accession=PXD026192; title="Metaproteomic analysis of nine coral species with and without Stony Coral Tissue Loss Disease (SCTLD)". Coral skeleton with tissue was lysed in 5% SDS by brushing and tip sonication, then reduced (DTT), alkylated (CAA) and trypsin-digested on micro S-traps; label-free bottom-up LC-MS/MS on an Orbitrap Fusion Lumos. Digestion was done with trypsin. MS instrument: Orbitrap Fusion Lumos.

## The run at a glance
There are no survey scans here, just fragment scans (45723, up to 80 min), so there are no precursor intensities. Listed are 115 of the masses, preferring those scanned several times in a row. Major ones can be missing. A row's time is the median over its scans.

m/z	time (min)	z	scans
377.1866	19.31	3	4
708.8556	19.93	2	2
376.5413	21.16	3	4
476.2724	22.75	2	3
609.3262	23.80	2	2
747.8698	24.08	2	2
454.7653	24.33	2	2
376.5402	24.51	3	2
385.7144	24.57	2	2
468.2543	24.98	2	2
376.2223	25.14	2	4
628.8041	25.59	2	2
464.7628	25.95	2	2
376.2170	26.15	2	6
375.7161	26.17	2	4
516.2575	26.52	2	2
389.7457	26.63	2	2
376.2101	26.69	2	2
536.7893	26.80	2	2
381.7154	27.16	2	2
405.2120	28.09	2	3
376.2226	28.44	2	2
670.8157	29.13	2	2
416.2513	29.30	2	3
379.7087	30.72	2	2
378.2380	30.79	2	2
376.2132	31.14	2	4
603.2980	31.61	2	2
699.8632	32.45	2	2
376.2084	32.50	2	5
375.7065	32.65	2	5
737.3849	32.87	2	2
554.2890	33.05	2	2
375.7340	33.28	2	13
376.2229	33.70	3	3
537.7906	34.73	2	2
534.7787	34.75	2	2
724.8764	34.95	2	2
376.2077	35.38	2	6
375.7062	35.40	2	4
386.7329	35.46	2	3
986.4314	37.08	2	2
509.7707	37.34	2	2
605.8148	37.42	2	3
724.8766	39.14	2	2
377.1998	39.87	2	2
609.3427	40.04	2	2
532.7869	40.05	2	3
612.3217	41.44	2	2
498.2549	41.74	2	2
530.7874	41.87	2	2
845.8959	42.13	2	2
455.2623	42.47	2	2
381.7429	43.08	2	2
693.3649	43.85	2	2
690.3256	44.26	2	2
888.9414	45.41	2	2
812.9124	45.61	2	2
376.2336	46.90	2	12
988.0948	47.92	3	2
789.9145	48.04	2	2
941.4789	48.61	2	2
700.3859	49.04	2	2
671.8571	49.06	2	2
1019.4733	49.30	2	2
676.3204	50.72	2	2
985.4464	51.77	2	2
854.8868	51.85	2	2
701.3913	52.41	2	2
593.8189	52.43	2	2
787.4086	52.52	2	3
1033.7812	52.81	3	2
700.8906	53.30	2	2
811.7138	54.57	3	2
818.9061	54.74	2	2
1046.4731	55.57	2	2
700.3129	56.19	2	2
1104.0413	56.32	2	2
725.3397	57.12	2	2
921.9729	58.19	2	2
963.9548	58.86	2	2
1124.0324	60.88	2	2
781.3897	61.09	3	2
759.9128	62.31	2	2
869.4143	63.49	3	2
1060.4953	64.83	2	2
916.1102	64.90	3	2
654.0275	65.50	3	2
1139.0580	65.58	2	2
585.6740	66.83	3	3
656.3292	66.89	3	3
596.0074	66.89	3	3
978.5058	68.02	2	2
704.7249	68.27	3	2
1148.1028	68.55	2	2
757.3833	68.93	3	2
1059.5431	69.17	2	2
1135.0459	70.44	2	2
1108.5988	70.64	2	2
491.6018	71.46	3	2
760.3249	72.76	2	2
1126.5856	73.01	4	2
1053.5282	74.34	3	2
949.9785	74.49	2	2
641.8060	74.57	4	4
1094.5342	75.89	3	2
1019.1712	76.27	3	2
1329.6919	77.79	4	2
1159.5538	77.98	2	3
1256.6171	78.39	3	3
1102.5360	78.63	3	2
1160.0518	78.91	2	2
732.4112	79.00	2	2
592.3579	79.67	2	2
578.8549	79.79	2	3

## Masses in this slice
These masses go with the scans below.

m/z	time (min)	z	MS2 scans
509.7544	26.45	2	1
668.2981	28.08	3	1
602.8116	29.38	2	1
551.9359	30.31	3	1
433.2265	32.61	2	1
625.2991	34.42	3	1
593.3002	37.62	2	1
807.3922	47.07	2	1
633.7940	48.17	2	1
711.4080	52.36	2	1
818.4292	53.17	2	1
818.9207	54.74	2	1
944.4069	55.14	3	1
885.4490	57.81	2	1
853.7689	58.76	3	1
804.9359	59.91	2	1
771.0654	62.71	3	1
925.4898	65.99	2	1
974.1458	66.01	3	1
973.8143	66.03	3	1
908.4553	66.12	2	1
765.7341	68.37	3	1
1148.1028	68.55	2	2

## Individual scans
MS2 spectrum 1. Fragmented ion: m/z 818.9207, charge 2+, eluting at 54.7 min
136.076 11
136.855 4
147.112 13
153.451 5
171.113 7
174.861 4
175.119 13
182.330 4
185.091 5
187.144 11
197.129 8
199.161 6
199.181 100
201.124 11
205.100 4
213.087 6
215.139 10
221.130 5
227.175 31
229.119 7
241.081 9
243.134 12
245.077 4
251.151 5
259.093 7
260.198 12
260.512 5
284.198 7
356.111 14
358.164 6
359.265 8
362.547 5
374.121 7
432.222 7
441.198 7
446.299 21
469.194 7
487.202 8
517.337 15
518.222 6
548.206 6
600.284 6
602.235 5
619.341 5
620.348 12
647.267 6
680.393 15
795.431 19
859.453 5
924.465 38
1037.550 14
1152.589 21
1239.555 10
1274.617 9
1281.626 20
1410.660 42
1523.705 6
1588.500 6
Best hit: IIEEDIEN(+0.98)YASVIK (0.99)
Assignments:
199.181 → a_2
1410.660 → y_12
924.465 → y_8
227.175 → b_2
1152.589 → y_10
446.299 → y_4
1281.626 → y_11
795.431 → y_7
680.393 → y_6
517.337 → y_5
1037.550 → y_9
356.111 → int. EED-H2O
147.112 → y_1
260.198 → y_2
243.134 → int. IE
201.124 → int. DI-CO
136.076 → Y immonium
215.139 → int. IE-CO
241.081 → int. EE-H2O
487.202 → int. IEED
359.265 → y_3
259.093 → int. EE
374.121 → int. EED
229.119 → int. DI
358.164 → int. EDI
600.284 → b_5
245.077 → int. ED

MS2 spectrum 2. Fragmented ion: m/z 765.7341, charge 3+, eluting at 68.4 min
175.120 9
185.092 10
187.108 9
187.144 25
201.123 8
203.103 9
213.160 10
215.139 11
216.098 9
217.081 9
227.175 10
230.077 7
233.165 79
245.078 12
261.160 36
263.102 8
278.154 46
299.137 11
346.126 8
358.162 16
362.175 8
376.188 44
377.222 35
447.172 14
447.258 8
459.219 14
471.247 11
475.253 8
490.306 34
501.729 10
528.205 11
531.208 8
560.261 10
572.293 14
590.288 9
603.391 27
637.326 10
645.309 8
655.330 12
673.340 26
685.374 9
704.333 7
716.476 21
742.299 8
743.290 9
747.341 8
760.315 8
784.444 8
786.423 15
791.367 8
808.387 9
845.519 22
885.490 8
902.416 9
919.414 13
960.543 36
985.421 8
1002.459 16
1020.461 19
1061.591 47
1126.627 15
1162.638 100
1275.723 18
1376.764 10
Best hit: IFDVDNSQTITTDELLLVMK (0.99)
Assignments:
1162.638 → y_10
233.165 → a_2
1061.591 → y_9
278.154 → y_2
376.188 → b_3
960.543 → y_8
261.160 → b_2
377.222 → y_3
490.306 → y_4
603.391 → y_5
187.144 → int. TI-CO
845.519 → y_7
716.476 → y_6
1020.461 → b_9
1275.723 → y_11
358.162 → int. DEL
1002.459 → b_9-H2O
447.172 → int. TTDE
919.414 → b_8
245.078 → int. DE
471.247 → int. DELL
215.139 → int. TI
227.175 → int. LL
1376.764 → y_12
213.160 → int. LV
185.092 → int. TT-H2O
590.288 → b_5
216.098 → int. SQ
203.103 → int. TT
217.081 → int. TD
346.126 → int. TDE
475.253 → b_4
447.258 → a_4
791.367 → b_7
263.102 → int. FD
704.333 → b_6
230.077 → int. DN

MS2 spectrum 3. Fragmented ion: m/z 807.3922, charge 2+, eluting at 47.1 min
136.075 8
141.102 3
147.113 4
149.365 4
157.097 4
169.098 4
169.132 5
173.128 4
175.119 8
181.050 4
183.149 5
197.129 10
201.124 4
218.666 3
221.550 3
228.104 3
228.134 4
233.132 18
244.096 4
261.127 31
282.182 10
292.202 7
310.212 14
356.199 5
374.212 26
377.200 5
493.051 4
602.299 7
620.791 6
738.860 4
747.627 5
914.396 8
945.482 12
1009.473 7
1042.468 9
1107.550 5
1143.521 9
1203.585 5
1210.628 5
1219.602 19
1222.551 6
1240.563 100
Best hit: M(+15.99)LLPTGASSFSEAMR (0.99)
Assignments:
1240.563 → y_12
261.127 → b_2
374.212 → b_3
233.132 → a_2
310.212 → b_3-CH4SO
197.129 → b_2-CH4SO
1143.521 → y_11
1042.468 → y_10
914.396 → y_8
175.119 → y_1
1222.551 → y_12-H2O
620.791 → y_12^2+
356.199 → b_3-H2O
377.200 → y_3

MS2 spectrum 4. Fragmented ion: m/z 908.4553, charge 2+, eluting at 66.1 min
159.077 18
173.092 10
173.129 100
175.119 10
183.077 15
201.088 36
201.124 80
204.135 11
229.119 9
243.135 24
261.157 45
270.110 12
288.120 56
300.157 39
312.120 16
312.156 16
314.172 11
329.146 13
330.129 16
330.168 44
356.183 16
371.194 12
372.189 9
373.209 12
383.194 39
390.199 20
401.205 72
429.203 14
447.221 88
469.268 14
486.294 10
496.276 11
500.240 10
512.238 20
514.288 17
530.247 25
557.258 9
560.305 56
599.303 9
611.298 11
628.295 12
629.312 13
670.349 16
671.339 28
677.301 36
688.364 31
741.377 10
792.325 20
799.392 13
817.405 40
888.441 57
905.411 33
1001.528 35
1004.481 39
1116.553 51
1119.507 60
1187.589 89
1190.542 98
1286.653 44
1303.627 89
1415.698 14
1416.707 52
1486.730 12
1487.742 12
Best hit: SLEAEVAELADQLGEGGK (0.99)
Assignments:
173.129 → a_2
1187.589 → y_12
447.221 → y_5
201.124 → b_2
401.205 → b_4
560.305 → y_6
1116.553 → y_11
261.157 → y_3
330.168 → b_3
1286.653 → y_13
383.194 → b_4-H2O
300.157 → int. AEV
201.088 → int. EA
688.364 → y_7
671.339 → y_7-NH3
530.247 → b_5
243.135 → int. LE
512.238 → b_5-H2O
390.199 → y_4
330.129 → int. EAE
670.349 → y_7-H2O
312.156 → b_3-H2O
312.120 → int. EAE-H2O
183.077 → int. EA-H2O
1415.698 → y_14
799.392 → y_16-H2O^2+
629.312 → b_6
373.209 → a_4
1487.742 → y_15 isotope
1486.730 → y_15
371.194 → int. AEVA
314.172 → int. LEA
204.135 → y_2
611.298 → b_6-H2O
173.092 → int. EA-CO
372.189 → y_4-H2O
229.119 → int. EV

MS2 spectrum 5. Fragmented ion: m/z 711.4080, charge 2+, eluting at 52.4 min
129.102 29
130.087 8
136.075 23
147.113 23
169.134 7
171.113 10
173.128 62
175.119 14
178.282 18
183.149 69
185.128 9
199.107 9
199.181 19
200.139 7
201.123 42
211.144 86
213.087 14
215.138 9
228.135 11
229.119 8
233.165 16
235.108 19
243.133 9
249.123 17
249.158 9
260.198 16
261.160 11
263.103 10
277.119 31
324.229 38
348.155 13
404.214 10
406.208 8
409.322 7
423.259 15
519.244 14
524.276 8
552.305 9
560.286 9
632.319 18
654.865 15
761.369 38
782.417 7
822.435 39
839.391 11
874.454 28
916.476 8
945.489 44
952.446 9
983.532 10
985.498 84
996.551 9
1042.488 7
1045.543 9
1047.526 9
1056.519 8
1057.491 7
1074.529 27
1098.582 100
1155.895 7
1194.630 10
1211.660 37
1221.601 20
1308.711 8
Best hit: IPILYGNVEYLK (0.99)
Assignments:
1098.582 → y_9
211.144 → b_2
985.498 → y_8
183.149 → a_2
201.123 → int. VE-CO
822.435 → y_7
324.229 → b_3
1211.660 → y_10
129.102 → y_1-H2O
136.075 → Y immonium
147.113 → y_1
260.198 → y_2
423.259 → y_3
654.865 → y_11^2+
1194.630 → y_10-NH3
552.305 → y_4
130.087 → y_1-NH3
1308.711 → y_11
229.119 → int. VE

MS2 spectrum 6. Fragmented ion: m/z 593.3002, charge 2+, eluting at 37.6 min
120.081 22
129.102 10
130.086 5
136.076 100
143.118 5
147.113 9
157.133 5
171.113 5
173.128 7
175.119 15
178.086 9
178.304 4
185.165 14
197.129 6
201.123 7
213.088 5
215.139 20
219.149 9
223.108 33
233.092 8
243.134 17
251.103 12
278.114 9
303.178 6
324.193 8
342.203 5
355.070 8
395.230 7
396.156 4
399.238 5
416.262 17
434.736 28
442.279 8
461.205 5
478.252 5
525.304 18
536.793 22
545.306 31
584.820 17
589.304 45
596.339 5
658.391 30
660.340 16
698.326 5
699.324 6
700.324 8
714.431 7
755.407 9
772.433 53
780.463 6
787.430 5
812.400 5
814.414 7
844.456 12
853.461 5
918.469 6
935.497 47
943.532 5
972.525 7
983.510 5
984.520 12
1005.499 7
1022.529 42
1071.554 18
Best hit: YSYNLEIQR (0.99)
Assignments:
136.076 → Y immonium
772.433 → y_6
935.497 → y_7
1022.529 → y_8
223.108 → a_2
545.306 → y_4
658.391 → y_5
215.139 → int. LE-CO
243.134 → int. LE
416.262 → y_3
175.119 → y_1
251.103 → b_2
755.407 → y_6-NH3
278.114 → int. YN
233.092 → b_2-H2O
1005.499 → y_8-NH3
918.469 → y_7-NH3
303.178 → y_2
399.238 → y_3-NH3
396.156 → b_3-H2O

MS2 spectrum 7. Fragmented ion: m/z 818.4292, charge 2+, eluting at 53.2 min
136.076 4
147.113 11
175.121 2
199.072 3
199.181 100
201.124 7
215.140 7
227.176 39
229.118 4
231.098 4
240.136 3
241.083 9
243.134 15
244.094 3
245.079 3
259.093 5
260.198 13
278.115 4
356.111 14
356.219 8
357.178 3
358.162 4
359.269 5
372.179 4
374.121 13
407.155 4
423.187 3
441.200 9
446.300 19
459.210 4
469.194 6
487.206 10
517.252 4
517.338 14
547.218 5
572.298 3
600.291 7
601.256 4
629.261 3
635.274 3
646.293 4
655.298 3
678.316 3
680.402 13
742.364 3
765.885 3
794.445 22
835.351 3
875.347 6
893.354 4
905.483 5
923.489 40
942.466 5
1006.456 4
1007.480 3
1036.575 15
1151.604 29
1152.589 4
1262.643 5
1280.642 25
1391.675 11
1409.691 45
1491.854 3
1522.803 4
Against scan 1, the neutral mass is about 0.98 Da lighter. Shared peaks include that scan's b_2, b_5, y_1, y_2, y_3, y_4, y_5 and y_6. Moved by the same mass: scan 1's y_7 to 794.445, y_8 to 923.489, y_9 to 1036.575, y_10 to 1151.604, y_11 to 1280.642.
Best hit: IIEEDIENYASVIK (0.99)
Assignments:
199.181 → a_2
1409.691 → y_12
923.489 → y_8
227.176 → b_2
1151.604 → y_10
1280.642 → y_11
794.445 → y_7
446.300 → y_4
243.134 → int. IE
1036.575 → y_9
356.111 → int. EED-H2O
517.338 → y_5
680.402 → y_6
260.198 → y_2
374.121 → int. EED
1391.675 → y_12-H2O
147.113 → y_1
487.206 → int. IEED
241.083 → int. EE-H2O
356.219 → b_3
215.140 → int. IE-CO
201.124 → int. DI-CO
600.291 → b_5
259.093 → int. EE
905.483 → y_8-H2O
359.269 → y_3
1262.643 → y_11-H2O
231.098 → int. EE-CO
229.118 → int. DI
136.076 → Y immonium
358.162 → int. EDI
372.179 → int. IEE
278.115 → int. NY
244.094 → int. EN
245.079 → int. ED
357.178 → int. IEN
572.298 → a_5

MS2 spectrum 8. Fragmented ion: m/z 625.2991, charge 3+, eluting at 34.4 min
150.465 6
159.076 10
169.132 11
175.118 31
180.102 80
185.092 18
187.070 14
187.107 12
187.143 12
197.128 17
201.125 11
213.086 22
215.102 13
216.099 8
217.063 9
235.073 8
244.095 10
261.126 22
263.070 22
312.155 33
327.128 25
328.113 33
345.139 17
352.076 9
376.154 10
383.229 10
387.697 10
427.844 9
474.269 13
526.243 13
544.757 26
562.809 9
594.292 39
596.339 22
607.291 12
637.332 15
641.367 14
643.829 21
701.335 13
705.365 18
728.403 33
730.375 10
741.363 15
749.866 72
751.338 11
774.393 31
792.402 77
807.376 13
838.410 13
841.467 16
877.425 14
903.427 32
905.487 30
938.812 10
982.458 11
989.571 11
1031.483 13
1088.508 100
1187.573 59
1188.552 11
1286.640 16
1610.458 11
Best hit: IM(+15.99)DPN(+0.98)VVGQEHYEVAR (0.98)
Assignments:
1088.508 → y_9
749.866 → y_13^2+
1187.573 → y_10
594.292 → y_10^2+
312.155 → b_3-CH4SO
328.113 → int. DPN(+0.98)
903.427 → y_7
774.393 → y_6
175.118 → y_1
544.757 → y_9^2+
213.086 → int. DP
263.070 → int. M(+15.99)D
261.126 → b_2
643.829 → y_11^2+
185.092 → int. DP-CO
197.128 → b_2-CH4SO
1286.640 → y_11
741.363 → y_13-NH3^2+
637.332 → y_5
474.269 → y_4
701.335 → y_12^2+
215.102 → int. N(+0.98)V
1031.483 → y_8
807.376 → y_14^2+
187.107 → int. N(+0.98)V-CO
376.154 → b_3
387.697 → y_6^2+
235.073 → int. M(+15.99)D-CO

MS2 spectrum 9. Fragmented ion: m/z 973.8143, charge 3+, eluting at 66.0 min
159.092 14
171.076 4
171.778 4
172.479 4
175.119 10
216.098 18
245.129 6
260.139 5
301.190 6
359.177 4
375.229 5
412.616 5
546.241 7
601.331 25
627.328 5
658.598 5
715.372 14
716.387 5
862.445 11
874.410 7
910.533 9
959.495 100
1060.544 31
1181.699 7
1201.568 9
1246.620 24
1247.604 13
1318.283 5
Best hit: SGAISTN(+0.98)ELQQALSNGTWTPFNPETVR (0.75); or SGAISTNELQQALSN(+0.98)GTWTPFNPETVR (0.05)
Assignments for the leading candidate:
959.495 → y_8
1060.544 → y_9
601.331 → y_5
1246.620 → y_10
216.098 → b_3
159.092 → W immonium
715.372 → y_6
862.445 → y_7
175.119 → y_1
1201.568 → b_12
874.410 → b_9
245.129 → int. PF

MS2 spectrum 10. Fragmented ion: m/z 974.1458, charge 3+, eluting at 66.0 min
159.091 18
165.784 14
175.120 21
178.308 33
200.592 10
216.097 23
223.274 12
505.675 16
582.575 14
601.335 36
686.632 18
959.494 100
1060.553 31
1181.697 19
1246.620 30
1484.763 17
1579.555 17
Best hit: SGAISTNELQQALSN(+0.98)GTWTPFNPETVR as its M+1 isotope (0.45); or SGAISTN(+0.98)ELQQALSNGTWTPFNPETVR as its M+1 isotope (0.10)
Assignments for the leading candidate:
959.494 → y_8
601.335 → y_5
1060.553 → y_9
1246.620 → y_10
216.097 → b_3
175.120 → y_1
159.091 → W immonium

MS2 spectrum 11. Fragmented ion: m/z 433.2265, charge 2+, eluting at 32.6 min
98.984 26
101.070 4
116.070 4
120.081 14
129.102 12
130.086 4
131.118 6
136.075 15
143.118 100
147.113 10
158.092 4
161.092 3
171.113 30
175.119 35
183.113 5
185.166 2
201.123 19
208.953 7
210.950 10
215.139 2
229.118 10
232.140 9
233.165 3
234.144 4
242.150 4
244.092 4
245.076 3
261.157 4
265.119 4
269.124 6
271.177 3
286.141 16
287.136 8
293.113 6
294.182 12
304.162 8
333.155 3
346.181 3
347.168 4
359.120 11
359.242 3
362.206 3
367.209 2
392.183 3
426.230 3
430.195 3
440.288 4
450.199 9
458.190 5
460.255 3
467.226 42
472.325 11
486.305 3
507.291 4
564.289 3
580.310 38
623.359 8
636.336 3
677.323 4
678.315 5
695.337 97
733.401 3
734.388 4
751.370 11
Best hit: GLDIYER (0.90)
Assignments:
143.118 → a_2
695.337 → y_5
467.226 → y_3
580.310 → y_4
175.119 → y_1
171.113 → b_2
201.123 → int. LD-CO
286.141 → b_3
136.075 → Y immonium
229.118 → int. LD
450.199 → y_3-NH3
304.162 → y_2
287.136 → y_2-NH3
293.113 → int. YE
678.315 → y_5-NH3
677.323 → y_5-H2O
265.119 → int. YE-CO
158.092 → y_1-NH3
392.183 → int. DIY

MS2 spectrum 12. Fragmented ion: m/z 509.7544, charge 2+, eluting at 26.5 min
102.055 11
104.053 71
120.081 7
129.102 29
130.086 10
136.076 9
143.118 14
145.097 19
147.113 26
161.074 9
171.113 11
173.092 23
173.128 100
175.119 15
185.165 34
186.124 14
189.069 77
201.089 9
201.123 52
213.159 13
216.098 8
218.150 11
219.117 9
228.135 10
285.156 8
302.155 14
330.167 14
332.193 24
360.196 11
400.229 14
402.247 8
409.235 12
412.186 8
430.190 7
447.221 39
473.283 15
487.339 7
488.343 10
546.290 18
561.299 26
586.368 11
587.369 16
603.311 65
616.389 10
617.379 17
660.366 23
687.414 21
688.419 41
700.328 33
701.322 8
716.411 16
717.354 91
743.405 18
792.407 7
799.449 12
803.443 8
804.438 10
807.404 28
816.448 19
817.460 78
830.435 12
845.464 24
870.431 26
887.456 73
Best hit: MGLNGVDNAK (0.99)
Assignments:
717.354 → y_7
189.069 → b_2
887.456 → y_9
104.053 → M immonium
603.311 → y_6
201.123 → y_2-NH3
447.221 → y_4
700.328 → y_7-NH3
129.102 → y_1-H2O
147.113 → y_1
870.431 → y_9-NH3
332.193 → y_3
546.290 → y_5
302.155 → b_3
143.118 → int. GL-CO
830.435 → y_8
218.150 → y_2
171.113 → int. GL
130.086 → y_1-NH3
228.135 → int. LN
161.074 → a_2
285.156 → int. GLN
430.190 → y_4-NH3

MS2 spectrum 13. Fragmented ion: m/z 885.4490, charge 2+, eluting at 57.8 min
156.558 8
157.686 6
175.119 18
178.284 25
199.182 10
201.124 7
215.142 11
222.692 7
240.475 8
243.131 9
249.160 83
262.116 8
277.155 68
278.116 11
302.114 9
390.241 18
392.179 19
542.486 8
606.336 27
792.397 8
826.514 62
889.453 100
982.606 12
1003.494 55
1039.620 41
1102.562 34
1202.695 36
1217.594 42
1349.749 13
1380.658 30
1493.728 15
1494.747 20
Best hit: YLIYDVNPGEGFNLR (0.99)
Assignments:
889.453 → y_8
249.160 → a_2
277.155 → b_2
1003.494 → y_9
1217.594 → y_11
1102.562 → y_10
1380.658 → y_12
606.336 → y_5
392.179 → int. IYD
390.241 → b_3
175.119 → y_1
1493.728 → y_13
792.397 → y_7

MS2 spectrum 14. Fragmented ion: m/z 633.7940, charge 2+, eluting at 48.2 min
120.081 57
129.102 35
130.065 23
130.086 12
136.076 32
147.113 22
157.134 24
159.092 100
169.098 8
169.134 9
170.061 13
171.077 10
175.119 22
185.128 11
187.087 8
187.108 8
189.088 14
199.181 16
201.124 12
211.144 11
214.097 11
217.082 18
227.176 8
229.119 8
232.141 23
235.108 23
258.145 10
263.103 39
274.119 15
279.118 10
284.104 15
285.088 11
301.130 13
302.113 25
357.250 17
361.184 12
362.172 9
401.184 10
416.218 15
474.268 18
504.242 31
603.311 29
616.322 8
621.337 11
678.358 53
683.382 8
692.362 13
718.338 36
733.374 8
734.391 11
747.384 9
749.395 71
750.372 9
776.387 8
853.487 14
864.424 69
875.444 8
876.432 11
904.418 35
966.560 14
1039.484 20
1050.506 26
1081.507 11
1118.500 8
Best hit: TDWDAGFIEGR (0.99)
Assignments:
159.092 → W immonium
749.395 → y_7
864.424 → y_8
120.081 → F immonium
678.358 → y_6
1050.506 → y_9
232.141 → y_2
175.119 → y_1
217.082 → b_2
474.268 → y_4
189.088 → a_2
361.184 → y_3
621.337 → y_5

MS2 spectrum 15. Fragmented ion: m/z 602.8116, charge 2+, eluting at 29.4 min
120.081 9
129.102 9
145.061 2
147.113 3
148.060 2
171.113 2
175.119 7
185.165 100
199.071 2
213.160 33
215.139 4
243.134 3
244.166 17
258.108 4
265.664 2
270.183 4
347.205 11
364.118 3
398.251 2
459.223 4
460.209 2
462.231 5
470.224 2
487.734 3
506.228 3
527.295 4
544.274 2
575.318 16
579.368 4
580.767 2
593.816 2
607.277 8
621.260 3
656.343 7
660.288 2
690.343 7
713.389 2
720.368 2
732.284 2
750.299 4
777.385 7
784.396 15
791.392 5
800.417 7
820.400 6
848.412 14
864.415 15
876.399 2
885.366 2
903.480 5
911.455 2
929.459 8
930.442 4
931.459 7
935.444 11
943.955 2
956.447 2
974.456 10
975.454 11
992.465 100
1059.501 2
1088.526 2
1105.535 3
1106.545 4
Best hit: VIGSGTN(+0.98)LDTAR (0.99)
Assignments:
992.465 → y_10
185.165 → a_2
213.160 → b_2
575.318 → y_5
848.412 → y_8
347.205 → y_3
975.454 → y_10-H2O isotope
935.444 → y_9
974.456 → y_10-H2O
690.343 → y_6
175.119 → y_1
791.392 → y_7
462.231 → y_4
459.223 → y_9-H2O^2+
270.183 → b_3
487.734 → y_10-H2O^2+
544.274 → y_11-H2O^2+
145.061 → int. GS
1088.526 → y_11-NH3
171.113 → int. IG

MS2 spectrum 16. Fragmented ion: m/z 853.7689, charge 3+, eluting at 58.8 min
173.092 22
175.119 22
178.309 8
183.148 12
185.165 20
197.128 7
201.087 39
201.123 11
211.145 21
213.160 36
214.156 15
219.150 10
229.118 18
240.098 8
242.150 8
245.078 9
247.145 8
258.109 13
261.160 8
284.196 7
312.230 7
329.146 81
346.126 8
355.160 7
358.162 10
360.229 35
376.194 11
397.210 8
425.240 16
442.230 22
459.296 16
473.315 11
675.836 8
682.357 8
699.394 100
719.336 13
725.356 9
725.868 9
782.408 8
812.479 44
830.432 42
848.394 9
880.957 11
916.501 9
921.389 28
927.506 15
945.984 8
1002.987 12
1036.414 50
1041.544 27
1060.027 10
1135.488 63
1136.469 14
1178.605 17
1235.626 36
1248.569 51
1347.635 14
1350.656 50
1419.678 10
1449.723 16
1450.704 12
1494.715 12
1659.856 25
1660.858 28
Best hit: AQ(+0.98)QILDETPLVDGHNDIPWQLR (0.95)
Assignments:
699.394 → y_5
329.146 → b_3
1350.656 → y_11
812.479 → y_6
830.432 → y_14^2+
201.087 → b_2
213.160 → int. LV
1235.626 → y_10
1660.858 → y_14 isotope
1041.544 → y_8
1659.856 → y_14
442.230 → b_4
173.092 → a_2
175.119 → y_1
211.145 → int. PL
185.165 → int. LV-CO
229.118 → int. LD
1178.605 → y_9
425.240 → int. PLVD
1449.723 → y_12
214.156 → int. QI-CO
927.506 → y_7
258.109 → int. Q(+0.98)Q
1002.987 → y_17^2+
183.148 → int. PL-CO
201.123 → int. LD-CO
880.957 → y_15^2+
358.162 → int. LDE
245.078 → int. DE
675.836 → y_11^2+
346.126 → int. DET
242.150 → int. QI

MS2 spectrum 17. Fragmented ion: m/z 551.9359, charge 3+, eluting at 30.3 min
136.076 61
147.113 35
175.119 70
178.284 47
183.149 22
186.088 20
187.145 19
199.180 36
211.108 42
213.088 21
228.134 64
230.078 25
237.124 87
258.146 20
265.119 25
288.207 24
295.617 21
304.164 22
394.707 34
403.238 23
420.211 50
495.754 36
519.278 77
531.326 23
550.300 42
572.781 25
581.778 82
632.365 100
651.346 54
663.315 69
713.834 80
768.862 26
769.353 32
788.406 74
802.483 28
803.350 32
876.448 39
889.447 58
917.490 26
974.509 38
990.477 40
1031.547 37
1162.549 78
Best hit: VQTYGDTTHTFVER (0.99)
Assignments:
237.124 → int. TY-CO
581.778 → y_10^2+
713.834 → y_12^2+
1162.549 → y_10
788.406 → y_6
175.119 → y_1
663.315 → y_11^2+
228.134 → b_2
136.076 → Y immonium
889.447 → y_7
651.346 → y_5
211.108 → b_2-NH3
550.300 → y_4
495.754 → y_8^2+
394.707 → y_6^2+
769.353 → y_13-NH3^2+
768.862 → y_13-H2O^2+
265.119 → int. TY
304.164 → y_2

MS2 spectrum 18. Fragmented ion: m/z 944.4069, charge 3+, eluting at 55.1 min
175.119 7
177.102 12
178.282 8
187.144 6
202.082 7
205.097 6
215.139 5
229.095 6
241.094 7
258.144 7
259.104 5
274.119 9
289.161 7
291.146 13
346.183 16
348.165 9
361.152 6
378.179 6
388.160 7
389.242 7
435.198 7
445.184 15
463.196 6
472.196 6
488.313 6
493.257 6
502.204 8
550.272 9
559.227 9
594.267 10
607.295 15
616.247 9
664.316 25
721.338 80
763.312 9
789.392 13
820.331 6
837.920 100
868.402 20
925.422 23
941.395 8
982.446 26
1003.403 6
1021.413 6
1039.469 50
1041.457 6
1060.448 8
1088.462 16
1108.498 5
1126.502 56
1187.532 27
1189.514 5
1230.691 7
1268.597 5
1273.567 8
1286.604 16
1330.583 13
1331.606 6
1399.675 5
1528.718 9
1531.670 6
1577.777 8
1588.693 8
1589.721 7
Best hit: GSGFGGGSGFGGGSGFGGGSGFGGGGFGGGGFGGGR (0.90)
Assignments:
721.338 → y_9
1039.469 → y_13
982.446 → y_12
664.316 → y_8
925.422 → y_11
868.402 → y_10
346.183 → y_4
607.295 → y_7
445.184 → b_6-H2O
550.272 → y_6
502.204 → b_7-H2O
435.198 → a_6
388.160 → b_5-H2O
202.082 → b_3
289.161 → y_3
175.119 → y_1
463.196 → b_6
229.095 → int. GGGG
493.257 → y_5
259.104 → int. GGGS

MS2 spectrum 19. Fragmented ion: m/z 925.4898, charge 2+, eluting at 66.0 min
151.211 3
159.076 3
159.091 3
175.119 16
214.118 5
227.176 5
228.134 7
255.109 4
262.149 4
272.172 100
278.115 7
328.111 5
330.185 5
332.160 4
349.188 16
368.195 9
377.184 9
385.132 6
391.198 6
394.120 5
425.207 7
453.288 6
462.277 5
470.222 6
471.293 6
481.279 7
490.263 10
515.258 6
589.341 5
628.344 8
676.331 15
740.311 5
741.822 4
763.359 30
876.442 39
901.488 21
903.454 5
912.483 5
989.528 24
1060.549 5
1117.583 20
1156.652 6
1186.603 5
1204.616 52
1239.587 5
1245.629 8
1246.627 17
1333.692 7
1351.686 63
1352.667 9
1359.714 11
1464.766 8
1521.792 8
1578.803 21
Best hit: GTIGGLFSQILSGEEVSR (0.99)
Assignments:
1351.686 → y_12
1204.616 → y_11
876.442 → y_8
763.359 → y_7
989.528 → y_9
1578.803 → y_15
1117.583 → y_10
175.119 → y_1
676.331 → y_6
490.263 → y_4
368.195 → b_5-H2O
1521.792 → y_14
1464.766 → y_13
628.344 → b_7-H2O
228.134 → int. IGG
481.279 → b_6-H2O
227.176 → int. IL
1186.603 → y_11-H2O
262.149 → y_2
159.076 → b_2
Another precursor seems to contribute: VGGYILGEFGNLIAGDPR, 2+, precursor 924.49. Ions: b_3 214.118, y_2 272.172, b_4 377.184, y_5 515.258, y_12 1245.629

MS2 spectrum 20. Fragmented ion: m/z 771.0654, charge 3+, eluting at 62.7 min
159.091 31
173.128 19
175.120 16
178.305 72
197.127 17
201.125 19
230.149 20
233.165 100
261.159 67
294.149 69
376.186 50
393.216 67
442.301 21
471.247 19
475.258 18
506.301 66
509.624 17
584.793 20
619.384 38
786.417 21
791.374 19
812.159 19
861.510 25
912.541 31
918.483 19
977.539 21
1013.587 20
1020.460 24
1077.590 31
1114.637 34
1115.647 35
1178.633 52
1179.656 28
Relative to scan 2, this peptide measures about 15.99 Da heavier. Recurring here: that scan's b_2, b_3, b_4 and b_9. Moved by the same mass: that scan's y_2 to 294.149, y_3 to 393.216, y_4 to 506.301, y_5 to 619.384, y_7 to 861.510.
Best hit: IFDVDNSQTITTDELLLVM(+15.99)K (0.99)
Assignments:
233.165 → a_2
294.149 → y_2
261.159 → b_2
393.216 → y_3
506.301 → y_4
1178.633 → y_10
376.186 → b_3
619.384 → y_5
1115.647 → y_10-CH4SO isotope
1114.637 → y_10-CH4SO
1077.590 → y_9
912.541 → y_8-CH4SO
861.510 → y_7
1020.460 → b_9
442.301 → y_4-CH4SO
1013.587 → y_9-CH4SO
230.149 → y_2-CH4SO
471.247 → int. DELL
475.258 → b_4

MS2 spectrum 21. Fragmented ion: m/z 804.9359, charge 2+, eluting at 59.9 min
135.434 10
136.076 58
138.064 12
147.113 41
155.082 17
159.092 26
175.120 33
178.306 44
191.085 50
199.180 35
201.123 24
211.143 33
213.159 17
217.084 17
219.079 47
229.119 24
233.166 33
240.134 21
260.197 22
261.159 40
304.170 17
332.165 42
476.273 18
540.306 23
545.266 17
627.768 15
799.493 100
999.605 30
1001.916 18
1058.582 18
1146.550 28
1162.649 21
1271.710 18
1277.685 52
Best hit: M(+15.99)AIDYSIPLITDIK (0.99)
Assignments:
799.493 → y_7
136.076 → Y immonium
1277.685 → y_11
191.085 → a_2
219.079 → b_2
332.165 → b_3
147.113 → y_1
211.143 → int. IP
999.605 → y_9
201.123 → int. SI
229.119 → int. ID
540.306 → int. PLITD
260.197 → y_2
476.273 → y_4
155.082 → b_2-CH4SO
217.084 → int. TD
304.170 → a_3

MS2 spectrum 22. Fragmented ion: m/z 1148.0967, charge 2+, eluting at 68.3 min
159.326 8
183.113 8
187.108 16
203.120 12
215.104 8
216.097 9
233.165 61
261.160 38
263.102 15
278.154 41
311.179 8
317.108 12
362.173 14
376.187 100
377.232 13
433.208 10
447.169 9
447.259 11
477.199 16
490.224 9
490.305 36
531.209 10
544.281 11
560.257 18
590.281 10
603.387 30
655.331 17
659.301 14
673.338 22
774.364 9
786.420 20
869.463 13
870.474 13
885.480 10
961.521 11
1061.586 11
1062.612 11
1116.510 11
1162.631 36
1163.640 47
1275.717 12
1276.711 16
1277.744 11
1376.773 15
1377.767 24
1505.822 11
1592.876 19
Same neutral mass as scan 2, at another charge and at about the same time. The peaks in common include scan 2's b_5, y_2, y_4, y_5, y_9, y_10, y_11 and y_12.
Best hit: IFDVDNSQTITTDELLLVMK (0.99)
Assignments:
376.187 → b_3
233.165 → a_2
1163.640 → y_10 isotope
278.154 → y_2
261.160 → b_2
490.305 → y_4
1162.631 → y_10
603.387 → y_5
1377.767 → y_12 isotope
1276.711 → y_11 isotope
187.108 → int. DV-CO
477.199 → int. FDVD
1376.773 → y_12
263.102 → int. FD
362.173 → int. FDV
1275.717 → y_11
317.108 → int. DNS
1061.586 → y_9
1116.510 → b_10-NH3
590.281 → b_5
447.169 → int. TTDE
216.097 → int. SQ
215.104 → int. DV

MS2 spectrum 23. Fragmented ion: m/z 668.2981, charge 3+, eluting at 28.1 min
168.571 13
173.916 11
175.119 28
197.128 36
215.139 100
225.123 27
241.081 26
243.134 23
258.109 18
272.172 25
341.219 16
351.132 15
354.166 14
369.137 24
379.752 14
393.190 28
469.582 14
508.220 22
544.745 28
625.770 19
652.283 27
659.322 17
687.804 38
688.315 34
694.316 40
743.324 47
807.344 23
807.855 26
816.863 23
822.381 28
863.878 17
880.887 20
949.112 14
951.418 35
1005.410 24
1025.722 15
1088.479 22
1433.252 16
Best hit: ELEEQASQHEQSVN(+0.98)SMR (0.99)
Assignments:
215.139 → a_2
743.324 → y_13-NH3^2+
694.316 → y_6
687.804 → y_12^2+
951.418 → y_8
822.381 → y_7
393.190 → y_3
544.745 → y_9^2+
175.119 → y_1
652.283 → y_11^2+
225.123 → b_2-H2O
807.855 → y_14-NH3^2+
807.344 → y_14-H2O^2+
243.134 → b_2
1088.479 → y_9
508.220 → y_4
880.887 → y_15^2+
258.109 → int. EQ
354.166 → b_3-H2O

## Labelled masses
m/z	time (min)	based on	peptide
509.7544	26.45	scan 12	MGLNGVDNAK
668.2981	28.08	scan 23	ELEEQASQHEQSVN(+0.98)SMR
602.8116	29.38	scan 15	VIGSGTN(+0.98)LDTAR
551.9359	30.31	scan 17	VQTYGDTTHTFVER
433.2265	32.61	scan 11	GLDIYER
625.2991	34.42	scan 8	IM(+15.99)DPN(+0.98)VVGQEHYEVAR
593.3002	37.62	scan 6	YSYNLEIQR
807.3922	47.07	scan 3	M(+15.99)LLPTGASSFSEAMR
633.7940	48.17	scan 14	TDWDAGFIEGR
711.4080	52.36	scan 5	IPILYGNVEYLK
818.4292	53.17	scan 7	IIEEDIENYASVIK
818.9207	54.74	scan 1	IIEEDIEN(+0.98)YASVIK
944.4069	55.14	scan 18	GSGFGGGSGFGGGSGFGGGSGFGGGGFGGGGFGGGR
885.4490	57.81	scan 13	YLIYDVNPGEGFNLR
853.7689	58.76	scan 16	AQ(+0.98)QILDETPLVDGHNDIPWQLR
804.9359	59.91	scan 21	M(+15.99)AIDYSIPLITDIK
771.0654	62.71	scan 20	IFDVDNSQTITTDELLLVM(+15.99)K
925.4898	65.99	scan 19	GTIGGLFSQILSGEEVSR
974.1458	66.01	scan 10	SGAISTNELQQALSN(+0.98)GTWTPFNPETVR as its M+1 isotope (only a guess)
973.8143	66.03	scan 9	SGAISTN(+0.98)ELQQALSNGTWTPFNPETVR (uncertain)
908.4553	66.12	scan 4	SLEAEVAELADQLGEGGK
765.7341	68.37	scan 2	IFDVDNSQTITTDELLLVMK
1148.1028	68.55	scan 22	IFDVDNSQTITTDELLLVMK